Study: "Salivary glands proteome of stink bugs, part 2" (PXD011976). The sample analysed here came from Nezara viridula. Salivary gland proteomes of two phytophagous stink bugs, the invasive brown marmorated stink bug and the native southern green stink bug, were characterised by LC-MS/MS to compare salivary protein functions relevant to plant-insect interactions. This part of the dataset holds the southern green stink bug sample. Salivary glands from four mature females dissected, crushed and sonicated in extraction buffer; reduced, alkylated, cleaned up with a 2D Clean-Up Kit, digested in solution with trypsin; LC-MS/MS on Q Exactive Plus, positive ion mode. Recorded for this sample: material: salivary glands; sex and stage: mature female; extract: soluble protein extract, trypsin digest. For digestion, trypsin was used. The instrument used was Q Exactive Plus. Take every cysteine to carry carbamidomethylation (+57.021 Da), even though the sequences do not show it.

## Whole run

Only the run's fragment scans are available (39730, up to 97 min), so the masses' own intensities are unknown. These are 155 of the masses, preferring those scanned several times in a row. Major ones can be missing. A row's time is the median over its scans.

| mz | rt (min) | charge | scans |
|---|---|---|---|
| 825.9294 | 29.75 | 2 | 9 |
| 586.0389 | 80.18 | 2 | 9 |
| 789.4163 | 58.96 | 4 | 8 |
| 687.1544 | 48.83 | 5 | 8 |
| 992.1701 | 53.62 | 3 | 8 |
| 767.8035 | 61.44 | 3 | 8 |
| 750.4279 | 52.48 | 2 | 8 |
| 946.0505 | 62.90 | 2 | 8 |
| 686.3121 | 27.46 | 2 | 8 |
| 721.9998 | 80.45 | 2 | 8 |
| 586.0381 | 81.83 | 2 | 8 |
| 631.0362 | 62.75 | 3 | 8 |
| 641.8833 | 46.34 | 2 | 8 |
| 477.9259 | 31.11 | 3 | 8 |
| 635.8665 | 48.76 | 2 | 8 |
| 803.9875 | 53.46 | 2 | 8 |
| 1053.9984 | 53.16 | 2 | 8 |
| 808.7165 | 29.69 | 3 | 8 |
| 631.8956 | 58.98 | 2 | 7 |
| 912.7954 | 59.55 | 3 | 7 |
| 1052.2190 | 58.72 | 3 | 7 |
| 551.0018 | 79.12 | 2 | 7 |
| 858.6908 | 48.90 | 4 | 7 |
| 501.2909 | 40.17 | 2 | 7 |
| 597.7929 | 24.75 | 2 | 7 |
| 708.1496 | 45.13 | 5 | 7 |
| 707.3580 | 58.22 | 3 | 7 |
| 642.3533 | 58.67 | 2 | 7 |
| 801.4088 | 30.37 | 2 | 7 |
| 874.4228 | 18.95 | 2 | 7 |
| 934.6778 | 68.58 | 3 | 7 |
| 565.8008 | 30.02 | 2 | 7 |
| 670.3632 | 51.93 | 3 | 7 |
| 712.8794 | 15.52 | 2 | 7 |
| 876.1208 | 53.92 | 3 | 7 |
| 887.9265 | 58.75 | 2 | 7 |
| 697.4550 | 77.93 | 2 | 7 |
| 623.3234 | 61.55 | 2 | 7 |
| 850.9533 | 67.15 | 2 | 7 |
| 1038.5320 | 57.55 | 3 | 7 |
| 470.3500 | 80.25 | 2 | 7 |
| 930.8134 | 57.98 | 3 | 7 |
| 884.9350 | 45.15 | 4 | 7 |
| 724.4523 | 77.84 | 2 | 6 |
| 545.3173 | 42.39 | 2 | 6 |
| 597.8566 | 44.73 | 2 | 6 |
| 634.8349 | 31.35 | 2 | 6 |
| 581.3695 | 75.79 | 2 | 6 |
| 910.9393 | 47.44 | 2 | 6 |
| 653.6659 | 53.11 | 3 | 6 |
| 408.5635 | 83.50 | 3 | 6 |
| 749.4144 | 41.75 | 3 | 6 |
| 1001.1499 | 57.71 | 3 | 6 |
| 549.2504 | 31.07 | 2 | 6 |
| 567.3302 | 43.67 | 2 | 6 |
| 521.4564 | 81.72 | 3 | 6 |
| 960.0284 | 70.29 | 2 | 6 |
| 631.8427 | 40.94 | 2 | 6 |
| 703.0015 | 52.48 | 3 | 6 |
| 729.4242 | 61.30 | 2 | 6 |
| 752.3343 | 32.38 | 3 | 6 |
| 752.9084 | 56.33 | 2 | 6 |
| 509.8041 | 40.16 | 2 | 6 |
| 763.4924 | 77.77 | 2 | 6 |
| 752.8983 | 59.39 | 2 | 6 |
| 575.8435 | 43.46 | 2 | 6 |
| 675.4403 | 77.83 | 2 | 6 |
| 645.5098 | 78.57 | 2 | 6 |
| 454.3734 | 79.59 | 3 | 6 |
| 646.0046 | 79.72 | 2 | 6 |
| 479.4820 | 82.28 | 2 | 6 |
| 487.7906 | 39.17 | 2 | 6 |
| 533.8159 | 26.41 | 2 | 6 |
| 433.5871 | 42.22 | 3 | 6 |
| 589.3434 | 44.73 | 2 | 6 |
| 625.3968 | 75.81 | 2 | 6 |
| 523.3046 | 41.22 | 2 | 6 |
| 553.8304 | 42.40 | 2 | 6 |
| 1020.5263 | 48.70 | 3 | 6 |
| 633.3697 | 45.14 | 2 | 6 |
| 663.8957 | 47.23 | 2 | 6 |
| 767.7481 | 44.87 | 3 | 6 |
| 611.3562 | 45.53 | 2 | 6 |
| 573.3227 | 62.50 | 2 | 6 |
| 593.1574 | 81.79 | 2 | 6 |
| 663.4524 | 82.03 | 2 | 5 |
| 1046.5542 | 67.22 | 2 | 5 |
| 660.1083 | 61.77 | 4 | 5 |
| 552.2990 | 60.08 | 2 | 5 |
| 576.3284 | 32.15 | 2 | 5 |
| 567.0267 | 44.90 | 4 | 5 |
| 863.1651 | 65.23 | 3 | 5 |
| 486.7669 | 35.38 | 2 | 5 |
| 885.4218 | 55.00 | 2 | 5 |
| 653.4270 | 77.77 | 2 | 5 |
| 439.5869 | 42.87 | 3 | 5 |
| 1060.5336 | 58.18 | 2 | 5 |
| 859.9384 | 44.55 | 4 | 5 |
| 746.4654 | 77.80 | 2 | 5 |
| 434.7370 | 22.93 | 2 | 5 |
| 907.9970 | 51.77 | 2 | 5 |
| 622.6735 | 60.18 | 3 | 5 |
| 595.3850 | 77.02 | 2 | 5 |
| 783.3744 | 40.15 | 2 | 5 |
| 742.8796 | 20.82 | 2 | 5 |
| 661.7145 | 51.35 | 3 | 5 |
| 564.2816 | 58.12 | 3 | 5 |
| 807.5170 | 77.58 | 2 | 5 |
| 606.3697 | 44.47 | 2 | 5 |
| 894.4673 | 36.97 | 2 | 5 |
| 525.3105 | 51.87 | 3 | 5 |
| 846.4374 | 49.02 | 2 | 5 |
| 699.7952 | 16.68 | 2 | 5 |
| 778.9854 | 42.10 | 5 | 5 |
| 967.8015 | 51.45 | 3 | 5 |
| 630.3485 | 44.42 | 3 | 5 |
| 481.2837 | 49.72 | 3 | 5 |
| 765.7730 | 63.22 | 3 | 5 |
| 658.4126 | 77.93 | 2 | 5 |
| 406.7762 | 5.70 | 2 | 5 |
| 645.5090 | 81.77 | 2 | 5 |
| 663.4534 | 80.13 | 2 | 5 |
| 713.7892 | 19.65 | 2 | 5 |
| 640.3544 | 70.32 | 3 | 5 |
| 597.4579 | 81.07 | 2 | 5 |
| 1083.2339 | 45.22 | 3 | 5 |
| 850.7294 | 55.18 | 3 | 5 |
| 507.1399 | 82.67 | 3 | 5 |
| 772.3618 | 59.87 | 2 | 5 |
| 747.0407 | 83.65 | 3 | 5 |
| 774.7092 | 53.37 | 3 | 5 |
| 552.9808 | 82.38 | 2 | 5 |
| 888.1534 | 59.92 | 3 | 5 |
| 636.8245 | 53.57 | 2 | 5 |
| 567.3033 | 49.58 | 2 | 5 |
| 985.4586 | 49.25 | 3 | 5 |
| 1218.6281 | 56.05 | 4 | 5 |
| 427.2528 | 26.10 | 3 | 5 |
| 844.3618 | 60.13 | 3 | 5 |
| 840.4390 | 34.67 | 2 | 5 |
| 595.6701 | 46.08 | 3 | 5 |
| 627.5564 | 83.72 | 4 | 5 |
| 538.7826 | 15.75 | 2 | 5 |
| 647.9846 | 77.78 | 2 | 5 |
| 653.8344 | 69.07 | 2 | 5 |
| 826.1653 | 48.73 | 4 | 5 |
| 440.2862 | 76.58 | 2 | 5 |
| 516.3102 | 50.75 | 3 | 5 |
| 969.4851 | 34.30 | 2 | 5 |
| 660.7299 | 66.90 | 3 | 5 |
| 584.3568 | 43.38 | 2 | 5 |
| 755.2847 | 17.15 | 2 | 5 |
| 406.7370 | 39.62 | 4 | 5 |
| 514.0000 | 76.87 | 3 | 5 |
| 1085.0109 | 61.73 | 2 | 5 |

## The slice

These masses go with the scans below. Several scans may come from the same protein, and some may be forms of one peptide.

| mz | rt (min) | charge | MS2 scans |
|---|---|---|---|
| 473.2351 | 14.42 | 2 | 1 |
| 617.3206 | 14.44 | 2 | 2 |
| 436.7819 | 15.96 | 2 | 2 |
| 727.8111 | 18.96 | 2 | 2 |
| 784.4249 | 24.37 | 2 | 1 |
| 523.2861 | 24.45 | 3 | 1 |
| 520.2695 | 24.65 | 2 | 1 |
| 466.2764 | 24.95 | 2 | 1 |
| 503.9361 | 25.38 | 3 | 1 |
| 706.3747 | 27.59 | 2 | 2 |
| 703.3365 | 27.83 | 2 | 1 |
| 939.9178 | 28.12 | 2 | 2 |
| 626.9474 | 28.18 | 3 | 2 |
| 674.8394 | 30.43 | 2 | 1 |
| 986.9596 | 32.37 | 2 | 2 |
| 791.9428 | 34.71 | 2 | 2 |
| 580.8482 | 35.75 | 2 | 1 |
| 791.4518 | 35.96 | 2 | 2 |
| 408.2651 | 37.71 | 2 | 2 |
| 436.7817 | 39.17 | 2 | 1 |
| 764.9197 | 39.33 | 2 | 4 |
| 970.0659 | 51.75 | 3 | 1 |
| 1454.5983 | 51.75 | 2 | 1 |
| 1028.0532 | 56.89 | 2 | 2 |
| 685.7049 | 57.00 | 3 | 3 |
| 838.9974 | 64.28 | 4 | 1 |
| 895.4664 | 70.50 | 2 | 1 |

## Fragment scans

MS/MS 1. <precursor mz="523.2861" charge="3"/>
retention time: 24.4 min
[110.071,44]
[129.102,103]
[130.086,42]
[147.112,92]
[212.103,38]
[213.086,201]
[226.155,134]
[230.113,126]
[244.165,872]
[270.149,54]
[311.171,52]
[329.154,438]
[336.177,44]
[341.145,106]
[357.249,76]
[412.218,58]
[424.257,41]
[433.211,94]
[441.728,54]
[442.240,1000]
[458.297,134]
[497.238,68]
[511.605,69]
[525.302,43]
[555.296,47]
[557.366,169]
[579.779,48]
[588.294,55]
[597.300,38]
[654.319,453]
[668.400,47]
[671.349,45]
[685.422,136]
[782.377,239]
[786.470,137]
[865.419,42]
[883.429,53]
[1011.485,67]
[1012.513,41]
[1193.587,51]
Interpreted peaks:
147.112: y1
244.165: y2
357.249: y3
458.297: y4
557.366: y5
685.422: y6
786.470: y7
329.154: b3
442.240: b4
270.149: b5^2
654.319: b6
782.377: b7
883.429: b8
1011.485: b9
129.102: y1-H2O
130.086: y1-NH3
226.155: y2-H2O
668.400: y6-NH3
555.296: y10-NH3^2
865.419: b8-H2O
433.211: b8-H2O^2
497.238: b9-H2O^2
1193.587: b11-H2O
597.300: b11-H2O^2
212.103: int. QT-H2O
213.086: int. PD
230.113: int. QT
341.145: int. PDQ
Likeliest peptide: RGDIPDQTQVTIPK
Estimated confidence: very high, 99%
Close rivals: -
Source protein: K Homology domain-containing protein (NEZAVI_LOCUS4599, A0A9P0EFK3)

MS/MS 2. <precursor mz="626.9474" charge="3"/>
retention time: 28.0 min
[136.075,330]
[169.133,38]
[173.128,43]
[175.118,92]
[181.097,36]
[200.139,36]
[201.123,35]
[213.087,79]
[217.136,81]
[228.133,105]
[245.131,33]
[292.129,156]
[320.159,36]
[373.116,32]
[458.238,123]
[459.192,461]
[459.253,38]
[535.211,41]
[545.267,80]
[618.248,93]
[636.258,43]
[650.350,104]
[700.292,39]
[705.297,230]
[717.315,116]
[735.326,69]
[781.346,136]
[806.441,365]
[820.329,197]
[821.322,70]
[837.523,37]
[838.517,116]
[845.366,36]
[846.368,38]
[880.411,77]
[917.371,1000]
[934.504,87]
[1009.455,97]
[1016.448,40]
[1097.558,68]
Interpreted peaks:
175.118: y1
458.238: y4
545.267: y5
705.297: y6
820.329: y7
917.371: y8
459.192: y8^2
1016.448: y9
535.211: b5
636.258: b6
735.326: b7
618.248: b6-H2O
717.315: b7-H2O
845.366: b8-H2O
846.368: b8-NH3
173.128: int. TV-CO
200.139: int. VQ-CO
201.123: int. TV
213.087: int. PD
228.133: int. VQ
373.116: int. PDC
Likeliest peptide: SDFNATVQVPDCSGPER
Estimated confidence: very high, 99%
Close rivals: -
Source protein: K Homology domain-containing protein (NEZAVI_LOCUS4599, A0A9P0EFK3)
Apparently also in the isolation window: GVYQGVTATVMK/2 at m/z 627.33, with b3 320.159, y6 650.350, y8 806.441, y9 934.504, y10 1097.558

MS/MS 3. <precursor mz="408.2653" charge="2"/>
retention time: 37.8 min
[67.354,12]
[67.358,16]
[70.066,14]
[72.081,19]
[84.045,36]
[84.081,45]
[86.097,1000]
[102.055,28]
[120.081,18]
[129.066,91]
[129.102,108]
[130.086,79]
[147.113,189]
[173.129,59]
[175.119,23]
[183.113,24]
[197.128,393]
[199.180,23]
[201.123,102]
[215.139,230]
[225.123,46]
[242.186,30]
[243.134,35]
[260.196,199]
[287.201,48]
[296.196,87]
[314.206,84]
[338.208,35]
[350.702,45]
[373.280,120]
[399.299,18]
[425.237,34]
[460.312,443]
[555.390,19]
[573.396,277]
Interpreted peaks:
147.113: y1
260.196: y2
373.280: y3
460.312: y4
573.396: y5
287.201: y5^2
243.134: b2
129.102: y1-H2O
130.086: y1-NH3
242.186: y2-H2O
555.390: y5-H2O
225.123: b2-H2O
338.208: b3-H2O
425.237: b4-H2O
102.055: a1
215.139: a2
173.129: int. LS-CO
183.113: int. LS-H2O
201.123: int. LS
296.196: int. ILS-H2O
314.206: int. ILS
84.045: E-H2O immonium
84.081: K-NH3 immonium
86.097: L/I immonium
Likeliest peptide: EILSLLK
Estimated confidence: high, 90%
Close rivals: ELLSLLK (very low, 5%)
Leucine and isoleucine cannot be told apart here.
Source protein: K Homology domain-containing protein (NEZAVI_LOCUS4599, A0A9P0EFK3)

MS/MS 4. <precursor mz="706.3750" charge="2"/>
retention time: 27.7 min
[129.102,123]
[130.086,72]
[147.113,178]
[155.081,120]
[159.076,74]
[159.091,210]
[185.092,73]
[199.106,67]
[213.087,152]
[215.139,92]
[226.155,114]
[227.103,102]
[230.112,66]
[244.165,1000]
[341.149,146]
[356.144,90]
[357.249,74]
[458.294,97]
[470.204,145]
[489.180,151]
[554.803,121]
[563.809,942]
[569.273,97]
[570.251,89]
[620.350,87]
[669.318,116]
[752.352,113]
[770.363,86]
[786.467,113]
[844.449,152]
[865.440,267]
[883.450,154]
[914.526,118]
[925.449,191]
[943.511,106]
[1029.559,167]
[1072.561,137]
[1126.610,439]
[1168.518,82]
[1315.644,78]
Compared with scan 1, the neutral mass is about 156.10 Da lighter. The peaks in common include that scan's y1, y2, y3, y4 and y7.
Interpreted peaks:
147.113: y1
244.165: y2
357.249: y3
458.294: y4
786.467: y7
914.526: y8
1029.559: y9
1126.610: y10
563.809: y10^2
620.350: y11^2
129.102: y1-H2O
130.086: y1-NH3
226.155: y2-H2O
554.803: y10-H2O^2
185.092: int. PD-CO
213.087: int. PD
215.139: int. TI
230.112: int. QT
570.251: int. PDQTQ
669.318: int. PDQTQV
Likeliest peptide: GDIPDQTQVTIPK
Estimated confidence: very high, 99%
Close rivals: -
Source protein: K Homology domain-containing protein (NEZAVI_LOCUS4599, A0A9P0EFK3)

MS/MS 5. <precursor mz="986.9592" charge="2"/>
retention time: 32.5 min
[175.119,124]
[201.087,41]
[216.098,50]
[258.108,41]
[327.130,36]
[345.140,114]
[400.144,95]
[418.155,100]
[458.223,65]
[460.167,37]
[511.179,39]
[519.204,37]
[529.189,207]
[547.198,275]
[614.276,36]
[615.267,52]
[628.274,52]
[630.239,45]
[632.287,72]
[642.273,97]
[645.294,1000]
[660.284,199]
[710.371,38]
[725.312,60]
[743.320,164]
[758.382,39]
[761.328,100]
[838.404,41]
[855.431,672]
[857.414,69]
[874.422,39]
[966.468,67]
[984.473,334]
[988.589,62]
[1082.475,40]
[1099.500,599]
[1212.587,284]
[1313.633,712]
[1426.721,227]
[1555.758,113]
Interpreted peaks:
175.119: y1
645.294: y6
758.382: y7
855.431: y8
984.473: y9
1099.500: y10
1212.587: y11
1313.633: y12
1426.721: y13
1555.758: y14
418.155: b5
547.198: b6
660.284: b7
761.328: b8
874.422: b9
628.274: y6-NH3
838.404: y8-NH3
966.468: y9-H2O
1082.475: y10-NH3
400.144: b5-H2O
529.189: b6-H2O
642.273: b7-H2O
743.320: b8-H2O
519.204: a6
632.287: a7
201.087: int. AE
216.098: int. SGA
258.108: int. GAE
345.140: int. SGAE
Likeliest peptide: SDSGAEITIDEPLPGSNDR
Estimated confidence: very high, 99%
Close rivals: -
Source protein: K Homology domain-containing protein (NEZAVI_LOCUS4599, A0A9P0EFK3)

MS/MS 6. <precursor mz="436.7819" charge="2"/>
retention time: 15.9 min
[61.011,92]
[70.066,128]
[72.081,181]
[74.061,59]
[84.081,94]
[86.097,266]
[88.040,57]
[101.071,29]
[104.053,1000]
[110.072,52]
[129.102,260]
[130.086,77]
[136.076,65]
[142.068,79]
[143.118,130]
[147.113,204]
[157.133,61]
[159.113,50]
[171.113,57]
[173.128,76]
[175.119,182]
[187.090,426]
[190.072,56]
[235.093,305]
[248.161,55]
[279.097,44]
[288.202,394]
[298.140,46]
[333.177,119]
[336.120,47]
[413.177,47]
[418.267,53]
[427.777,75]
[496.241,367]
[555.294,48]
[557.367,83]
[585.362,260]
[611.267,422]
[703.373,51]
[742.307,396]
Interpreted peaks:
175.119: y1
288.202: y2
585.362: b6
173.128: a2
557.367: a6
427.777: precursor-H2O^2
86.097: L/I immonium
Likeliest peptide: SLISLAIR
Estimated confidence: very low, 35%
Close rivals: -
Source protein: MBD domain-containing protein (NEZAVI_LOCUS364, A0A9P0GZ51), if the peptide is right

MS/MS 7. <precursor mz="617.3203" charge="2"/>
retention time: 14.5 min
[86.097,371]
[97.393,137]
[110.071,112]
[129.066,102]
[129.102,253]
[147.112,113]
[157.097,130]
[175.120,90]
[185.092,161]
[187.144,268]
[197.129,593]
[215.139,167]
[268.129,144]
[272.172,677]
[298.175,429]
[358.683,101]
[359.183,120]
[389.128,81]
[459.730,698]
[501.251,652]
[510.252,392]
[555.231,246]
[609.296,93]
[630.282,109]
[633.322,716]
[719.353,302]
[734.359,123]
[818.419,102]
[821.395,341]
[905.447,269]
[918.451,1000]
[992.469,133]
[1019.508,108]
Interpreted peaks:
147.112: y1
633.322: y6
734.359: y7
821.395: y8
918.451: y9
459.730: y9^2
1019.508: y10
510.252: y10^2
215.139: b2
129.102: y1-H2O
358.683: y7-H2O^2
501.251: y10-H2O^2
197.129: b2-H2O
298.175: b3-H2O
187.144: a2
157.097: int. PS-CO
185.092: int. PS
86.097: L/I immonium
Likeliest peptide: LTTPSTPSNTSK
Estimated confidence: very high, 99%
Close rivals: -
Source protein: MBD domain-containing protein (NEZAVI_LOCUS364, A0A9P0GZ51)

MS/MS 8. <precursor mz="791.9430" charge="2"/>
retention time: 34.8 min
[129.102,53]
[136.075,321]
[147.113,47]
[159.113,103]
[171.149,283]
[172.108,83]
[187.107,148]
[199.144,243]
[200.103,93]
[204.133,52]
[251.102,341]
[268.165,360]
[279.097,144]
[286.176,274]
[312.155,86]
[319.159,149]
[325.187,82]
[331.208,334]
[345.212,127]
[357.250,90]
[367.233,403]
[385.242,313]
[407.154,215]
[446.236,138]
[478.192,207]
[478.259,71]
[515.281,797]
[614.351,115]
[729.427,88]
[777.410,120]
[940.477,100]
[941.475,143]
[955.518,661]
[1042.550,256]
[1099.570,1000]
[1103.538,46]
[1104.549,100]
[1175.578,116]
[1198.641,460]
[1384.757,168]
Interpreted peaks:
331.208: y3
446.236: y4
729.427: y7
955.518: y9
478.259: y9^2
1042.550: y10
1099.570: y11
1198.641: y12
199.144: b2
286.176: b3
385.242: b4
268.165: b3-H2O
367.233: b4-H2O
171.149: a2
357.250: a4
159.113: int. VS-CO
187.107: int. VS
Likeliest peptide: VVSVVGSPEVALN(deam)GVR
Estimated confidence: very high, 99%
Close rivals: -
Source protein: K Homology domain-containing protein (NEZAVI_LOCUS4599, A0A9P0EFK3)

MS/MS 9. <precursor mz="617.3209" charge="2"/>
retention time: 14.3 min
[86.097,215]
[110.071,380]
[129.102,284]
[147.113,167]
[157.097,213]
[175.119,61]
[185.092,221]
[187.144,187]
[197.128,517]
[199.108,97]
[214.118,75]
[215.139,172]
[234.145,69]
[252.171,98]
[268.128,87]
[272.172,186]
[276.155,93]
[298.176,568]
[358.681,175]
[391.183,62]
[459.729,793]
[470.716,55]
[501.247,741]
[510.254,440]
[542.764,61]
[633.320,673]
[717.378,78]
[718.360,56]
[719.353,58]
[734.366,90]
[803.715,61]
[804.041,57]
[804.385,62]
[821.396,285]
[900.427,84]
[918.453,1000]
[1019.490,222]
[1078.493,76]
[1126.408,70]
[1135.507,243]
The same precursor as scan 7 and at about the same time. Shared peaks include that scan's b2, y1, y6, y7, y8, y9, y9^2 and y10^2.
Interpreted peaks:
147.113: y1
234.145: y2
633.320: y6
734.366: y7
821.396: y8
918.453: y9
459.729: y9^2
510.254: y10^2
215.139: b2
129.102: y1-H2O
358.681: y7-H2O^2
501.247: y10-H2O^2
197.128: b2-H2O
298.176: b3-H2O
187.144: a2
157.097: int. PS-CO
185.092: int. PS
199.108: int. TP
86.097: L/I immonium
Likeliest peptide: LTTPSTPSNTSK
Estimated confidence: very high, 99%
Close rivals: -
Source protein: MBD domain-containing protein (NEZAVI_LOCUS364, A0A9P0GZ51)

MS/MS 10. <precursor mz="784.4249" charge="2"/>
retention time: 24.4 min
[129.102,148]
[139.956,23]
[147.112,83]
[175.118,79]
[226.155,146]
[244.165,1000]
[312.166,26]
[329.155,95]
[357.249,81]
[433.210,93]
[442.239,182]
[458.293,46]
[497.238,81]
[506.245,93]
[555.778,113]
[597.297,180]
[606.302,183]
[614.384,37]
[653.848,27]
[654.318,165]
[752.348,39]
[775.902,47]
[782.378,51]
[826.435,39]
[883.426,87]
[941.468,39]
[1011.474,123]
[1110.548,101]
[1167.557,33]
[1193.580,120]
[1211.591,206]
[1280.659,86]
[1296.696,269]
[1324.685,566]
The same neutral mass as scan 1, in a different charge state and at about the same time. Recurring here: that scan's b6, b7, b8, b9, y1, y2, y3 and y4.
Interpreted peaks:
147.112: y1
244.165: y2
357.249: y3
458.293: y4
329.155: b3
442.239: b4
654.318: b6
782.378: b7
883.426: b8
1011.474: b9
506.245: b9^2
1110.548: b10
555.778: b10^2
1211.591: b11
606.302: b11^2
1324.685: b12
129.102: y1-H2O
226.155: y2-H2O
433.210: b8-H2O^2
497.238: b9-H2O^2
1193.580: b11-H2O
597.297: b11-H2O^2
653.848: b12-H2O^2
775.902: precursor-NH3^2
Likeliest peptide: RGDIPDQTQVTIPK
Estimated confidence: very high, 99%
Close rivals: -
Source protein: K Homology domain-containing protein (NEZAVI_LOCUS4599, A0A9P0EFK3)

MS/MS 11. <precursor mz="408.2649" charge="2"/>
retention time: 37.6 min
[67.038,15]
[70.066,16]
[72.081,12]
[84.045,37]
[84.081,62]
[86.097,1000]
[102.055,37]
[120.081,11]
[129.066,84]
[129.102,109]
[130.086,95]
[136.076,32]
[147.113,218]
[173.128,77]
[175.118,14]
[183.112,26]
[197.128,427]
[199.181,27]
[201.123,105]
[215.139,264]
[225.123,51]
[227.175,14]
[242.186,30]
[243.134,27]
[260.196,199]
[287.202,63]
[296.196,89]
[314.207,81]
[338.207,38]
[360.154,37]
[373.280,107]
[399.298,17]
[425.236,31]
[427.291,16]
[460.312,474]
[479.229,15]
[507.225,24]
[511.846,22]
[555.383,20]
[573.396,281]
Same precursor as scan 3 and at about the same time. Recurring here: that scan's b2, y1, y2, y3, y4, y5 and y5^2.
Interpreted peaks:
147.113: y1
260.196: y2
373.280: y3
460.312: y4
573.396: y5
287.202: y5^2
243.134: b2
129.102: y1-H2O
130.086: y1-NH3
242.186: y2-H2O
555.383: y5-H2O
225.123: b2-H2O
338.207: b3-H2O
425.236: b4-H2O
102.055: a1
215.139: a2
173.128: int. LS-CO
183.112: int. LS-H2O
199.181: int. IL-CO
201.123: int. LS
227.175: int. IL
296.196: int. ILS-H2O
314.207: int. ILS
427.291: int. ILSL
84.045: E-H2O immonium
84.081: K-NH3 immonium
86.097: L/I immonium
Likeliest peptide: EILSLLK
Estimated confidence: high, 90%
Close rivals: ELLSLLK (very low, 5%)
Leucine and isoleucine cannot be told apart here.
Source protein: K Homology domain-containing protein (NEZAVI_LOCUS4599, A0A9P0EFK3)

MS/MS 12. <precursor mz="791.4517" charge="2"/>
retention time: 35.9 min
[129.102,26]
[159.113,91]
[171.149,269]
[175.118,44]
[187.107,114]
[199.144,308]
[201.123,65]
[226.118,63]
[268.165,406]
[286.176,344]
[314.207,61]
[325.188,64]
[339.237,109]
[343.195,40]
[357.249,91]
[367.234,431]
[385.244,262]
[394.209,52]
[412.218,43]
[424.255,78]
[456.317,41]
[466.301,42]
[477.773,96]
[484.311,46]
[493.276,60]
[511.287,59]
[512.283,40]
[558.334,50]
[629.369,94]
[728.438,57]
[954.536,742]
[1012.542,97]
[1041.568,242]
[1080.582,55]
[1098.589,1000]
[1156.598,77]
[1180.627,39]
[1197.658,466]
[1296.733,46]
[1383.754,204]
Relative to scan 8, the neutral mass is about 0.98 Da lighter. The peaks in common include scan 8's b2, b3 and b4. Moved by the same mass, divided by the ion's charge: scan 8's y7 to 728.438, y9 to 954.536, y9^2 to 477.773, y10 to 1041.568, y11 to 1098.589.
Interpreted peaks:
175.118: y1
558.334: y5
629.369: y6
728.438: y7
954.536: y9
477.773: y9^2
1041.568: y10
1098.589: y11
1197.658: y12
1296.733: y13
1383.754: y14
199.144: b2
286.176: b3
385.244: b4
484.311: b5
512.283: y10-H2O^2
1080.582: y11-H2O
1180.627: y12-NH3
268.165: b3-H2O
367.234: b4-H2O
466.301: b5-H2O
171.149: a2
357.249: a4
456.317: a5
159.113: int. VS-CO
187.107: int. VS
343.195: int. SVVG
Likeliest peptide: VVSVVGSPEVALNGVR
Estimated confidence: very high, 99%
Close rivals: -
Source protein: K Homology domain-containing protein (NEZAVI_LOCUS4599, A0A9P0EFK3)

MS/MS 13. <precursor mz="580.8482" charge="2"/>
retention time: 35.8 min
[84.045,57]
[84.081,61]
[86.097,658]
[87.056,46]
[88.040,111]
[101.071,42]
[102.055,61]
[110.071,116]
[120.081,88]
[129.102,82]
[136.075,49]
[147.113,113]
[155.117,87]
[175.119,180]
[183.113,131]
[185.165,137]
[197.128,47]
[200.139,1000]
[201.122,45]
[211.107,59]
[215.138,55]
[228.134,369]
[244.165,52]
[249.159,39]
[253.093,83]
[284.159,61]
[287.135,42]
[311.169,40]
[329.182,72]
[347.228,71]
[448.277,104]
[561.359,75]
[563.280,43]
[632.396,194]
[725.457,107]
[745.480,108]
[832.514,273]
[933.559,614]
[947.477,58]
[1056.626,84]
Interpreted peaks:
147.113: y1
347.228: y3
448.277: y4
561.359: y5
632.396: y6
745.480: y7
832.514: y8
933.559: y9
228.134: b2
329.182: b3
129.102: y1-H2O
211.107: b2-NH3
311.169: b3-H2O
87.056: a1
200.139: a2
183.113: int. SL-H2O
197.128: int. LT-H2O
201.122: int. SL
215.138: int. LT
84.081: K-NH3 immonium
86.097: L/I immonium
Likeliest peptide: NLTSLALTTVK
Estimated confidence: very high, 99%
Close rivals: -
Source protein: MBD domain-containing protein (NEZAVI_LOCUS364, A0A9P0GZ51)

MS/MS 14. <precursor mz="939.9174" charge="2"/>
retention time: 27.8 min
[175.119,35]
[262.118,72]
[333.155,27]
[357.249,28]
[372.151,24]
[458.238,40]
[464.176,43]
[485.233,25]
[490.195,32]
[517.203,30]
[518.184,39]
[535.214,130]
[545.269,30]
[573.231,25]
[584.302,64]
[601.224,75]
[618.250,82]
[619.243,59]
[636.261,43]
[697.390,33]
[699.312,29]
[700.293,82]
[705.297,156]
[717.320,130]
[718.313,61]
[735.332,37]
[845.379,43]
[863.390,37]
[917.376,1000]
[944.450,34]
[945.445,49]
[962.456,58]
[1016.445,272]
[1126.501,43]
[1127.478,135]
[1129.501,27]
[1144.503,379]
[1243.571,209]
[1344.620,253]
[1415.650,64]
Same neutral mass as scan 2, in a different charge state and at about the same time. The peaks in common include scan 2's b6, b7, y1, y4, y5, y6, y8 and y9.
Interpreted peaks:
175.119: y1
458.238: y4
545.269: y5
705.297: y6
917.376: y8
1016.445: y9
1144.503: y10
1243.571: y11
1344.620: y12
1415.650: y13
464.176: b4
535.214: b5
636.261: b6
735.332: b7
863.390: b8
962.456: b9
1126.501: y10-H2O
1127.478: y10-NH3
517.203: b5-H2O
518.184: b5-NH3
618.250: b6-H2O
717.320: b7-H2O
845.379: b8-H2O
944.450: b9-H2O
262.118: int. FN
333.155: int. FNA
Likeliest peptide: SDFNATVQVPDCSGPER
Estimated confidence: very high, 99%
Close rivals: -
Source protein: K Homology domain-containing protein (NEZAVI_LOCUS4599, A0A9P0EFK3)

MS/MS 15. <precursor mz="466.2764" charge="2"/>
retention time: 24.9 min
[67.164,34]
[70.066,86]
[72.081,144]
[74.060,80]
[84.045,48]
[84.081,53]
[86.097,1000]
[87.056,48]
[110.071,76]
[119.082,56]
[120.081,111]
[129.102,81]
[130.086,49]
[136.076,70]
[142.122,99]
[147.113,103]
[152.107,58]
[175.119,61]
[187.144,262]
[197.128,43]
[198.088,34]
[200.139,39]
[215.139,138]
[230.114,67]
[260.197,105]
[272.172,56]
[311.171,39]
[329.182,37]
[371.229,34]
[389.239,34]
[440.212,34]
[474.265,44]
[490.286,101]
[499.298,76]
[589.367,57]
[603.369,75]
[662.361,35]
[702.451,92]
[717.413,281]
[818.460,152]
Interpreted peaks:
147.113: y1
260.197: y2
389.239: y3
490.286: y4
603.369: y5
717.413: y6
818.460: y7
215.139: b2
329.182: b3
129.102: y1-H2O
130.086: y1-NH3
371.229: y3-H2O
197.128: b2-H2O
311.171: b3-H2O
187.144: a2
74.060: T immonium
84.045: E-H2O immonium
84.081: K-NH3 immonium
86.097: L/I immonium
87.056: N immonium
Likeliest peptide: LTNLTELK
Estimated confidence: very high, 98%
Close rivals: -
Source protein: MBD domain-containing protein (NEZAVI_LOCUS364, A0A9P0GZ51)

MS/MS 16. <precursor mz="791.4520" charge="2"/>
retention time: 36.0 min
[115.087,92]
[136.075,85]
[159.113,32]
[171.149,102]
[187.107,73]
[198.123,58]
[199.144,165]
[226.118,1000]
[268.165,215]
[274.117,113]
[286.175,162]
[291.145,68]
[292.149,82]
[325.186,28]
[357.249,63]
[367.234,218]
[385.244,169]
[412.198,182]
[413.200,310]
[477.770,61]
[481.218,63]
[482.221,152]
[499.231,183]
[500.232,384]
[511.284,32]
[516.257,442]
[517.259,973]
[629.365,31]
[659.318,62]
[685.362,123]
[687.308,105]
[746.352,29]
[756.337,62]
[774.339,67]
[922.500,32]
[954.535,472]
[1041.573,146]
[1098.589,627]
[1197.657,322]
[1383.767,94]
The same precursor as scan 12 and at about the same time. Recurring here: that scan's b3, b4, y9, y9^2, y10, y11, y12 and y14.
Interpreted peaks:
954.535: y9
477.770: y9^2
1041.573: y10
1098.589: y11
1197.657: y12
1383.767: y14
199.144: b2
286.175: b3
385.244: b4
268.165: b3-H2O
367.234: b4-H2O
171.149: a2
357.249: a4
413.200: int. SPEV
Likeliest peptide: VVSVVGSPEVALNGVR
Estimated confidence: high, 90%
Close rivals: -
Source protein: K Homology domain-containing protein (NEZAVI_LOCUS4599, A0A9P0EFK3)

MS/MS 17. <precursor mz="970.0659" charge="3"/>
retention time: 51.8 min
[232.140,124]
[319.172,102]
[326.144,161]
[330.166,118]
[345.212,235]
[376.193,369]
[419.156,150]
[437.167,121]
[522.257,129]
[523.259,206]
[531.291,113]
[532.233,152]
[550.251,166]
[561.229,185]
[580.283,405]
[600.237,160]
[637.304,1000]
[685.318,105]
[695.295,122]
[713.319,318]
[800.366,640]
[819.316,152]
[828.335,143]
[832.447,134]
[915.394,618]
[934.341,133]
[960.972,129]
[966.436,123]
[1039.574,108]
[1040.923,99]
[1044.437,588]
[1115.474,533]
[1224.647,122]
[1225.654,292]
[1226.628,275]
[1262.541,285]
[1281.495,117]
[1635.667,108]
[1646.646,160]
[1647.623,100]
Interpreted peaks:
232.140: y2
319.172: y3
376.193: y4
523.259: y5
580.283: y6
637.304: y7
800.366: y8
915.394: y9
1044.437: y10
1115.474: y11
1262.541: y12
1635.667: y15
1040.923: y19^2
437.167: b4
550.251: b5
713.319: b6
828.335: b7
1646.646: b14
419.156: b4-H2O
695.295: b6-H2O
522.257: a5
685.318: a6
330.166: int. SEL
561.229: int. PSNFD
Likeliest peptide: GYSELYDPSNFDEEFAEDYGGFGSGR
Estimated confidence: very high, 99%
Close rivals: -
Source protein: K Homology domain-containing protein (NEZAVI_LOCUS4599, A0A9P0EFK3)

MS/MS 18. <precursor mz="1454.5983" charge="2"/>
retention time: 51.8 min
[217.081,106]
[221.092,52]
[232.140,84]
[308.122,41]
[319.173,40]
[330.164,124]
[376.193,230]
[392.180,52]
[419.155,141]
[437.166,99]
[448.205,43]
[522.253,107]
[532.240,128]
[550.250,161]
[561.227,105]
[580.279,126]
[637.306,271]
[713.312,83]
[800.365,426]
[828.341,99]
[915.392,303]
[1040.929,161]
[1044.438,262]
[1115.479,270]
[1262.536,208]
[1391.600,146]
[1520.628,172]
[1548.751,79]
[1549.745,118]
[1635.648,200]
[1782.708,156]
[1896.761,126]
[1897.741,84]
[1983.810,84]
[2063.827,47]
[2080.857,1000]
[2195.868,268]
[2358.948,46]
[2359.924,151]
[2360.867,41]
Same neutral mass as scan 17, in a different charge state and at about the same time. The peaks in common include scan 17's y7, y8, y9, y10, y11, y12, y15 and y19^2.
Interpreted peaks:
232.140: y2
319.173: y3
376.193: y4
580.279: y6
637.306: y7
800.365: y8
915.392: y9
1044.438: y10
1115.479: y11
1262.536: y12
1391.600: y13
1520.628: y14
1635.648: y15
1782.708: y16
1896.761: y17
1983.810: y18
2080.857: y19
1040.929: y19^2
2195.868: y20
2358.948: y21
221.092: b2
308.122: b3
437.166: b4
550.250: b5
713.312: b6
828.341: b7
2063.827: y19-NH3
419.155: b4-H2O
532.240: b5-H2O
522.253: a5
217.081: int. SE
330.164: int. SEL
392.180: int. LYD
561.227: int. PSNFD
Likeliest peptide: GYSELYDPSNFDEEFAEDYGGFGSGR
Estimated confidence: very high, 99%
Close rivals: -
Source protein: K Homology domain-containing protein (NEZAVI_LOCUS4599, A0A9P0EFK3)

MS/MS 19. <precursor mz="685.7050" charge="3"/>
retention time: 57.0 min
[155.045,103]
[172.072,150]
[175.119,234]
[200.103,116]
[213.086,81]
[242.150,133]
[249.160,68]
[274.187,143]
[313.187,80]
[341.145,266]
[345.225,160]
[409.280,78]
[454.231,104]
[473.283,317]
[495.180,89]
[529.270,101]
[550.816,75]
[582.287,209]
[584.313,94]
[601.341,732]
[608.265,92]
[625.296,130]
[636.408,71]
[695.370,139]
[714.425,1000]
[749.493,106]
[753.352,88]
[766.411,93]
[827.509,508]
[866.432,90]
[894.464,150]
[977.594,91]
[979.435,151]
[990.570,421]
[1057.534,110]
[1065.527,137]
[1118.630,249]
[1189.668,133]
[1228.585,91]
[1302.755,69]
Interpreted peaks:
175.119: y1
274.187: y2
345.225: y3
473.283: y4
601.341: y5
714.425: y6
827.509: y7
990.570: y8
1118.630: y9
1189.668: y10
1302.755: y11
172.072: b2
625.296: b6
753.352: b7
866.432: b8
1065.527: b10
1228.585: b11
584.313: y5-NH3
155.045: b2-NH3
495.180: b5-NH3
608.265: b6-NH3
200.103: int. AQ
213.086: int. PD
242.150: int. QI
313.187: int. QLA
341.145: int. PDQ
454.231: int. PDQI
582.287: int. PDQIQ
695.370: int. PDQIQL
Likeliest peptide: GNPDQIQLAQYLLQQAVR
Estimated confidence: very high, 99%
Close rivals: -
Source protein: K Homology domain-containing protein (NEZAVI_LOCUS4599, A0A9P0EFK3)

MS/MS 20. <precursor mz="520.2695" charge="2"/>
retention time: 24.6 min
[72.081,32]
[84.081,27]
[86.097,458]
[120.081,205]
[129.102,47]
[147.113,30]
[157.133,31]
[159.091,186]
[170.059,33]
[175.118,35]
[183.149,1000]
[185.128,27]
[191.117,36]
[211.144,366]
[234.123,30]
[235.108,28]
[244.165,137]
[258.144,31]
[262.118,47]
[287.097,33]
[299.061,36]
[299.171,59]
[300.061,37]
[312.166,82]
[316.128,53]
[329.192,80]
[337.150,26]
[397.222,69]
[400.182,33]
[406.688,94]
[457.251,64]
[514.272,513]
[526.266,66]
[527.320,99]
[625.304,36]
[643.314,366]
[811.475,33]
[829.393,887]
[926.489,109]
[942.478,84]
Interpreted peaks:
175.118: y1
329.192: y3
457.251: y5
514.272: y6
643.314: y7
829.393: y8
942.478: y9
211.144: b2
397.222: b3
526.266: b4
312.166: y3-NH3
625.304: y7-H2O
406.688: y8-NH3^2
183.149: a2
316.128: int. WE
86.097: L/I immonium
159.091: W immonium
Likeliest peptide: PIWEGGAPGR
Estimated confidence: very high, 99%
Close rivals: -
Source protein: K Homology domain-containing protein (NEZAVI_LOCUS4599, A0A9P0EFK3)

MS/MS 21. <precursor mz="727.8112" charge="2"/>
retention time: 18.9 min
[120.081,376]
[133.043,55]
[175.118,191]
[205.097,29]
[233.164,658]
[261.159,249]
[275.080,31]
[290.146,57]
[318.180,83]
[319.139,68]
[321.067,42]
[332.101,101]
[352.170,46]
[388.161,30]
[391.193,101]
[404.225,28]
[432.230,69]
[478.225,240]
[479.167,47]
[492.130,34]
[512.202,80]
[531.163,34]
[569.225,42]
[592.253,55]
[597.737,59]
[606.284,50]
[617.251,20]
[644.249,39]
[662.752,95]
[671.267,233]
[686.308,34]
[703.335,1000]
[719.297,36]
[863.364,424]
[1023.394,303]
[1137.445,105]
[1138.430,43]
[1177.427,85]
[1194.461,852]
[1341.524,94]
Interpreted peaks:
175.118: y1
290.146: y2
391.193: y3
478.225: y4
606.284: y5
703.335: y6
352.170: y6^2
863.364: y7
1023.394: y8
512.202: y8^2
1137.445: y9
569.225: y9^2
1194.461: y10
597.737: y10^2
1341.524: y11
671.267: y11^2
261.159: b2
318.180: b3
592.253: b5
686.308: y6-NH3
1177.427: y10-NH3
662.752: y11-NH3^2
233.164: a2
719.297: precursor-NH3^2
205.097: int. FG
275.080: int. NC
319.139: int. FGN
321.067: int. CC
332.101: int. GNC
479.167: int. FGNC
492.130: int. GNCC
120.081: F immonium
133.043: C(cam) immonium
Likeliest peptide: IFGNCCPQSTDR
Estimated confidence: very high, 99%
Close rivals: -
Source protein: K Homology domain-containing protein (NEZAVI_LOCUS4599, A0A9P0EFK3)

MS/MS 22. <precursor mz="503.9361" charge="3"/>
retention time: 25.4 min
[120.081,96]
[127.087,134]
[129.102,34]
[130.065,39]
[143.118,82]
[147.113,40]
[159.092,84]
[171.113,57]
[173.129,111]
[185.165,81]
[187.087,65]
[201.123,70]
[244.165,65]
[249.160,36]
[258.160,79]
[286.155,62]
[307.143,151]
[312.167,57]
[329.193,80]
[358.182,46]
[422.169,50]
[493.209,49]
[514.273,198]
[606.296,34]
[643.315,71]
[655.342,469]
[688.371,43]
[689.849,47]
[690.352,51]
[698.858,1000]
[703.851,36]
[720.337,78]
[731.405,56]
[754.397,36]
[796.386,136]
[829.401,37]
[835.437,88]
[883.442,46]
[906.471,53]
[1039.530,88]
Against scan 20, this peptide measures about 470.26 Da heavier. The peaks in common include scan 20's y3, y6, y7 and y8.
Interpreted peaks:
329.193: y3
514.273: y6
643.315: y7
829.401: y8
1039.530: y10
655.342: y13^2
698.858: y14^2
201.123: b2
312.167: y3-NH3
689.849: y14-H2O^2
173.129: a2
358.182: int. SGGR
159.092: W immonium
690.352: y14-H2O^2 iso1
Likeliest peptide: ISGGRPIWEGGAPGR
Estimated confidence: very high, 99%
Close rivals: -
Source protein: K Homology domain-containing protein (NEZAVI_LOCUS4599, A0A9P0EFK3)

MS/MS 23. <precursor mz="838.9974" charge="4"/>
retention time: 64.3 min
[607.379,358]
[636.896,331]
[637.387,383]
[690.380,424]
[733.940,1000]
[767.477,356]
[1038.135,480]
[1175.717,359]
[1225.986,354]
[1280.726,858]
Interpreted peaks:
767.477: y7
1175.717: y11
733.940: y14^2
690.380: b7
1280.726: b13
607.379: int. PPIVSL
Likeliest peptide: SPPPPTLPPPVSLPPIVSLPPPPPLTPIVPVSR
Estimated confidence: low, 60%
Close rivals: -
Source protein: MBD domain-containing protein (NEZAVI_LOCUS364, A0A9P0GZ51), if the peptide is right

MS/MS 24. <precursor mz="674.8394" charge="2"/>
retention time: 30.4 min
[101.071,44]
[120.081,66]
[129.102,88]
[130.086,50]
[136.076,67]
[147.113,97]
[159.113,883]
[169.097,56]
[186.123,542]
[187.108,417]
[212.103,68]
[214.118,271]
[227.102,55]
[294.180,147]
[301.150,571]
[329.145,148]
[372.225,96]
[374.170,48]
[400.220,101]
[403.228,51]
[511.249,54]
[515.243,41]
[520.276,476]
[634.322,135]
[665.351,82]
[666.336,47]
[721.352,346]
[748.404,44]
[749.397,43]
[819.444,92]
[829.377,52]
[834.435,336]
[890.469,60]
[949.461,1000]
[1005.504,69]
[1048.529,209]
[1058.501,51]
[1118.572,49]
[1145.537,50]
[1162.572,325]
Interpreted peaks:
147.113: y1
294.180: y2
520.276: y4
634.322: y5
721.352: y6
834.435: y7
949.461: y8
1048.529: y9
1162.572: y10
187.108: b2
301.150: b3
400.220: b4
515.243: b5
129.102: y1-H2O
130.086: y1-NH3
1145.537: y10-NH3
169.097: b2-H2O
159.113: a2
372.225: a4
186.123: int. VN-CO
212.103: int. NP
214.118: int. VN
227.102: int. PE
329.145: int. NVD
374.170: int. PEF
120.081: F immonium
Likeliest peptide: SVNVDLSNPEFK
Estimated confidence: very high, 99%
Close rivals: -
Source protein: MBD domain-containing protein (NEZAVI_LOCUS364, A0A9P0GZ51)

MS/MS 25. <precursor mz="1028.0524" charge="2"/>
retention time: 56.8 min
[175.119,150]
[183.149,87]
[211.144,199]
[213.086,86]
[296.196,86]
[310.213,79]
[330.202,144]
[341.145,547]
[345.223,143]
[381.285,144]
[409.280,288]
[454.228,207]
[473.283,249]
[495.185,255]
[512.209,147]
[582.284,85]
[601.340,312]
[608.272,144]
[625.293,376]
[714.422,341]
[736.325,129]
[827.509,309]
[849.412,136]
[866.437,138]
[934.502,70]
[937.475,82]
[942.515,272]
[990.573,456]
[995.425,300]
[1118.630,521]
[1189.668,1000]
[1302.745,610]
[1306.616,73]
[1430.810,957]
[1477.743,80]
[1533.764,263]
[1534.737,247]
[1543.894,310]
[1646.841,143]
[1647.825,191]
Same neutral mass as scan 19, in a different charge state and at about the same time. Shared peaks include scan 19's y4, y5, y6, y7, y8, y9, y10 and y11.
Interpreted peaks:
175.119: y1
345.223: y3
473.283: y4
601.340: y5
714.422: y6
827.509: y7
990.573: y8
1118.630: y9
1189.668: y10
1302.745: y11
1430.810: y12
1543.894: y13
942.515: y16^2
512.209: b5
625.293: b6
866.437: b8
937.475: b9
495.185: b5-NH3
608.272: b6-NH3
736.325: b7-NH3
849.412: b8-NH3
213.086: int. PD
341.145: int. PDQ
454.228: int. PDQI
582.284: int. PDQIQ
Likeliest peptide: GNPDQIQLAQYLLQQAVR
Estimated confidence: very high, 99%
Close rivals: -
Source protein: K Homology domain-containing protein (NEZAVI_LOCUS4599, A0A9P0EFK3)

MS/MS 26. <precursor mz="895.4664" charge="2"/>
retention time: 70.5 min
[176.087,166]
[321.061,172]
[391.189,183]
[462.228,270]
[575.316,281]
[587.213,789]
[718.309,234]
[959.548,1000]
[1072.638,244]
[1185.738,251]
Interpreted peaks:
391.189: y3
462.228: y4
575.316: y5
959.548: y9
1072.638: y10
1185.738: y11
718.309: b6
587.213: b5-H2O
Likeliest peptide: (ac)-MNTSELLSALIIASER
Estimated confidence: high, 90%
Close rivals: -
Source protein: inositol-1,4-bisphosphate 1-phosphatase (NEZAVI_LOCUS12517, A0A9P0MR09)

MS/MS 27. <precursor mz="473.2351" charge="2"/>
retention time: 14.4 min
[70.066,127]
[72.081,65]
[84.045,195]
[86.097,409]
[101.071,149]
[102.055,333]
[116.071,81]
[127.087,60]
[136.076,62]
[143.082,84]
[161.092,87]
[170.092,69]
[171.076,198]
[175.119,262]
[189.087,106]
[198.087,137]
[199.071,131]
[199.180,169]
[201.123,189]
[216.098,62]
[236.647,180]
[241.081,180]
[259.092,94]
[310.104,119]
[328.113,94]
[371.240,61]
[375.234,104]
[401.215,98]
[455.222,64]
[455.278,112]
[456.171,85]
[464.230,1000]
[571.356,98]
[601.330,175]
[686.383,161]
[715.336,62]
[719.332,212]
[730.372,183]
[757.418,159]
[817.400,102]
Interpreted peaks:
175.119: y1
375.234: y3
236.647: y4^2
601.330: y5
730.372: y6
817.400: y7
216.098: b2
198.087: b2-H2O
199.071: b2-NH3
328.113: b3-NH3
456.171: b4-H2O
101.071: a1
464.230: precursor-H2O^2
201.123: int. SL
241.081: int. EE-H2O
259.092: int. EE
70.066: P immonium
84.045: E-H2O immonium
86.097: L/I immonium
102.055: E immonium
Likeliest peptide: QSEEPSLR
Estimated confidence: very high, 99%
Close rivals: -
Source protein: K Homology domain-containing protein (NEZAVI_LOCUS4599, A0A9P0EFK3)

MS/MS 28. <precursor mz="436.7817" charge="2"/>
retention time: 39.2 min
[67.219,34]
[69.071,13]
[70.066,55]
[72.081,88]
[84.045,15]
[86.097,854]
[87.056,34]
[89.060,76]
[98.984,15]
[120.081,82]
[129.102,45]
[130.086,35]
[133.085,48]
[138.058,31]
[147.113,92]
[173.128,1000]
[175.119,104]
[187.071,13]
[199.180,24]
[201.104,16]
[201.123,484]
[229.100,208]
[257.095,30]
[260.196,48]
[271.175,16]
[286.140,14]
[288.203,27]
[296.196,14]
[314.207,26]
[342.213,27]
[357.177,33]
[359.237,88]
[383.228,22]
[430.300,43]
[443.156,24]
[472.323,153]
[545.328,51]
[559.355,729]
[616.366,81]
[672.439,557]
Interpreted peaks:
175.119: y1
288.203: y2
359.237: y3
472.323: y4
559.355: y5
672.439: y6
201.123: b2
314.207: b3
271.175: y2-NH3
342.213: y3-NH3
296.196: b3-H2O
383.228: b4-H2O
173.128: a2
86.097: L/I immonium
Likeliest peptide: SLISLAIR
Estimated confidence: very high, 99%
Close rivals: -
Source protein: MBD domain-containing protein (NEZAVI_LOCUS364, A0A9P0GZ51)

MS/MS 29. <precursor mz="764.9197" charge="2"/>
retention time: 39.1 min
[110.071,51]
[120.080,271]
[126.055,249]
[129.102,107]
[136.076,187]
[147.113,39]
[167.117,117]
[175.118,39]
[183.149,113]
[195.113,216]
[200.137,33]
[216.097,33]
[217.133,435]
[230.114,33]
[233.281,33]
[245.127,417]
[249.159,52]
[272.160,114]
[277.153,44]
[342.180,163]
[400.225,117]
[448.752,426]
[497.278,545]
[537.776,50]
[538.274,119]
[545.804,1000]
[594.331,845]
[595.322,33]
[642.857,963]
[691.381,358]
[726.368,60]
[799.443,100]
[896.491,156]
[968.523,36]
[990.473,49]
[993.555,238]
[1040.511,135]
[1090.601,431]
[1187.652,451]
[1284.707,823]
Interpreted peaks:
175.118: y1
799.443: y7
400.225: y7^2
896.491: y8
448.752: y8^2
993.555: y9
497.278: y9^2
1090.601: y10
545.804: y10^2
1187.652: y11
594.331: y11^2
1284.707: y12
642.857: y12^2
691.381: y13^2
245.127: b2
342.180: b3
217.133: a2
167.117: int. PP-CO
195.113: int. PP
120.080: F immonium
Likeliest peptide: FPPPPPPPPSVPFR
Estimated confidence: very high, 99%
Close rivals: -
Source protein: K Homology domain-containing protein (NEZAVI_LOCUS4599, A0A9P0EFK3)

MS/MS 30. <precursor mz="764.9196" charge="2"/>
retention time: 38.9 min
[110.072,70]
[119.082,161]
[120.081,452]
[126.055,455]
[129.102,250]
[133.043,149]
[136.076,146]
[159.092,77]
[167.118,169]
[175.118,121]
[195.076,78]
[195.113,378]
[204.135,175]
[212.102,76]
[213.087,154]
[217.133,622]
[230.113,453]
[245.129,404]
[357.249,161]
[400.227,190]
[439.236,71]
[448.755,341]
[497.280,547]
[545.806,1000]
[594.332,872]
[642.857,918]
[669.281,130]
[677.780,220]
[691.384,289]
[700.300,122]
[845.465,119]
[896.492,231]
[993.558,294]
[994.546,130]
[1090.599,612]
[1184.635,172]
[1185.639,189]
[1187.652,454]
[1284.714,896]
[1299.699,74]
Same precursor as scan 29 and at about the same time. The peaks in common include scan 29's y9^2, y10, y10^2, y11, y11^2, y12, y12^2 and y13^2.
Interpreted peaks:
175.118: y1
400.227: y7^2
896.492: y8
448.755: y8^2
993.558: y9
497.280: y9^2
1090.599: y10
545.806: y10^2
1187.652: y11
594.332: y11^2
1284.714: y12
642.857: y12^2
691.384: y13^2
245.129: b2
439.236: b4
217.133: a2
167.118: int. PP-CO
195.113: int. PP
120.081: F immonium
Likeliest peptide: FPPPPPPPPSVPFR
Estimated confidence: very high, 99%
Close rivals: -
Source protein: K Homology domain-containing protein (NEZAVI_LOCUS4599, A0A9P0EFK3)

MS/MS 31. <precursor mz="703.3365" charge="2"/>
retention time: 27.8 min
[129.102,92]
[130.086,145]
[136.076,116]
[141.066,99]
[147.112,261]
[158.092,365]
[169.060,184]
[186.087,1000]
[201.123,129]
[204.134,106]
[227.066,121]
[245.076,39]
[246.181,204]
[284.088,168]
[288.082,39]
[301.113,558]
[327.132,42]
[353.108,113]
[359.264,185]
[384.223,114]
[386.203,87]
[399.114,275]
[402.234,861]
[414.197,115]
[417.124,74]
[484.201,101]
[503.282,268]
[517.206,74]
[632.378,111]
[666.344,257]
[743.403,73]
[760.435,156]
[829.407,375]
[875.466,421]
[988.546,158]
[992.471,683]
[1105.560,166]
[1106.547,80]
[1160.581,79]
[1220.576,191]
Interpreted peaks:
147.112: y1
204.134: y2
402.234: y4
503.282: y5
666.344: y6
829.407: y7
992.471: y8
1105.560: y9
1220.576: y10
186.087: b2
301.113: b3
414.197: b4
129.102: y1-H2O
130.086: y1-NH3
384.223: y4-H2O
169.060: b2-NH3
284.088: b3-NH3
158.092: a2
386.203: a4
327.132: int. YY
136.076: Y immonium
Likeliest peptide: NADIYYYTPTGK
Estimated confidence: very high, 99%
Close rivals: -
Source protein: MBD domain-containing protein (NEZAVI_LOCUS364, A0A9P0GZ51)

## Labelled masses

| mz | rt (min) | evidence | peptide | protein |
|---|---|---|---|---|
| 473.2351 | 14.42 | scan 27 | QSEEPSLR | K Homology domain-containing protein (A0A9P0EFK3) |
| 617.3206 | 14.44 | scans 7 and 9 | LTTPSTPSNTSK | MBD domain-containing protein (A0A9P0GZ51) |
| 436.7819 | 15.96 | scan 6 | SLISLAIR (only a guess) | MBD domain-containing protein (A0A9P0GZ51), if the peptide is right |
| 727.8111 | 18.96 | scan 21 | IFGNCCPQSTDR | K Homology domain-containing protein (A0A9P0EFK3) |
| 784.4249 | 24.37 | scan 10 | RGDIPDQTQVTIPK | K Homology domain-containing protein (A0A9P0EFK3) |
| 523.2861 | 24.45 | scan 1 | RGDIPDQTQVTIPK | K Homology domain-containing protein (A0A9P0EFK3) |
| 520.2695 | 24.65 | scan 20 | PIWEGGAPGR | K Homology domain-containing protein (A0A9P0EFK3) |
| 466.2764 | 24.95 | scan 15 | LTNLTELK | MBD domain-containing protein (A0A9P0GZ51) |
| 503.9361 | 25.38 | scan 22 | ISGGRPIWEGGAPGR | K Homology domain-containing protein (A0A9P0EFK3) |
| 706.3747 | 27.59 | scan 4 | GDIPDQTQVTIPK | K Homology domain-containing protein (A0A9P0EFK3) |
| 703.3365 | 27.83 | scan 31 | NADIYYYTPTGK | MBD domain-containing protein (A0A9P0GZ51) |
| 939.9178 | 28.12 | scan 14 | SDFNATVQVPDCSGPER | K Homology domain-containing protein (A0A9P0EFK3) |
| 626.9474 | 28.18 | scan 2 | SDFNATVQVPDCSGPER | K Homology domain-containing protein (A0A9P0EFK3) |
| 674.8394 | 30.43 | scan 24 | SVNVDLSNPEFK | MBD domain-containing protein (A0A9P0GZ51) |
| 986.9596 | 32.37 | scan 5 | SDSGAEITIDEPLPGSNDR | K Homology domain-containing protein (A0A9P0EFK3) |
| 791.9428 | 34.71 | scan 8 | VVSVVGSPEVALN(deam)GVR | K Homology domain-containing protein (A0A9P0EFK3) |
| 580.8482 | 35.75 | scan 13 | NLTSLALTTVK | MBD domain-containing protein (A0A9P0GZ51) |
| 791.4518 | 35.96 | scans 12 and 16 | VVSVVGSPEVALNGVR | K Homology domain-containing protein (A0A9P0EFK3) |
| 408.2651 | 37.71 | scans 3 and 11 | EILSLLK | K Homology domain-containing protein (A0A9P0EFK3) |
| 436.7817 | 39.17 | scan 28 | SLISLAIR | MBD domain-containing protein (A0A9P0GZ51) |
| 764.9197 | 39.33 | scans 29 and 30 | FPPPPPPPPSVPFR | K Homology domain-containing protein (A0A9P0EFK3) |
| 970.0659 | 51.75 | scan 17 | GYSELYDPSNFDEEFAEDYGGFGSGR | K Homology domain-containing protein (A0A9P0EFK3) |
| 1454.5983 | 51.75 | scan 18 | GYSELYDPSNFDEEFAEDYGGFGSGR | K Homology domain-containing protein (A0A9P0EFK3) |
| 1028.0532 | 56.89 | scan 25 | GNPDQIQLAQYLLQQAVR | K Homology domain-containing protein (A0A9P0EFK3) |
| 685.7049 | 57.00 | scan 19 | GNPDQIQLAQYLLQQAVR | K Homology domain-containing protein (A0A9P0EFK3) |
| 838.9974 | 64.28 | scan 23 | SPPPPTLPPPVSLPPIVSLPPPPPLTPIVPVSR (uncertain) | MBD domain-containing protein (A0A9P0GZ51), if the peptide is right |
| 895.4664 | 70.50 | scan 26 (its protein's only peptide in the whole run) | (ac)-MNTSELLSALIIASER | inositol-1,4-bisphosphate 1-phosphatase (A0A9P0MR09) (rests on one peptide) |

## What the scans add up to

- Scans 1, 2, 3, 4, 5, 8, 10, 11, 12, 14, 16, 17, 18, 19, 20, 21, 22, 25, 27, 29 and 30: 13 peptides of K Homology domain-containing protein (NEZAVI_LOCUS4599, A0A9P0EFK3). These scans cover residues 28-35, 59-75, 143-177, 183-251, 270-288 and 294-311 of its 338 residues.
- Scans 7, 9, 13, 15, 24, 28 and 31: 6 peptides of MBD domain-containing protein (NEZAVI_LOCUS364, A0A9P0GZ51). These scans cover residues 232-243, 267-278, 345-356, 809-816, 828-835 and 856-866 of its 1087 residues. Scans 6 and 23 may belong here too.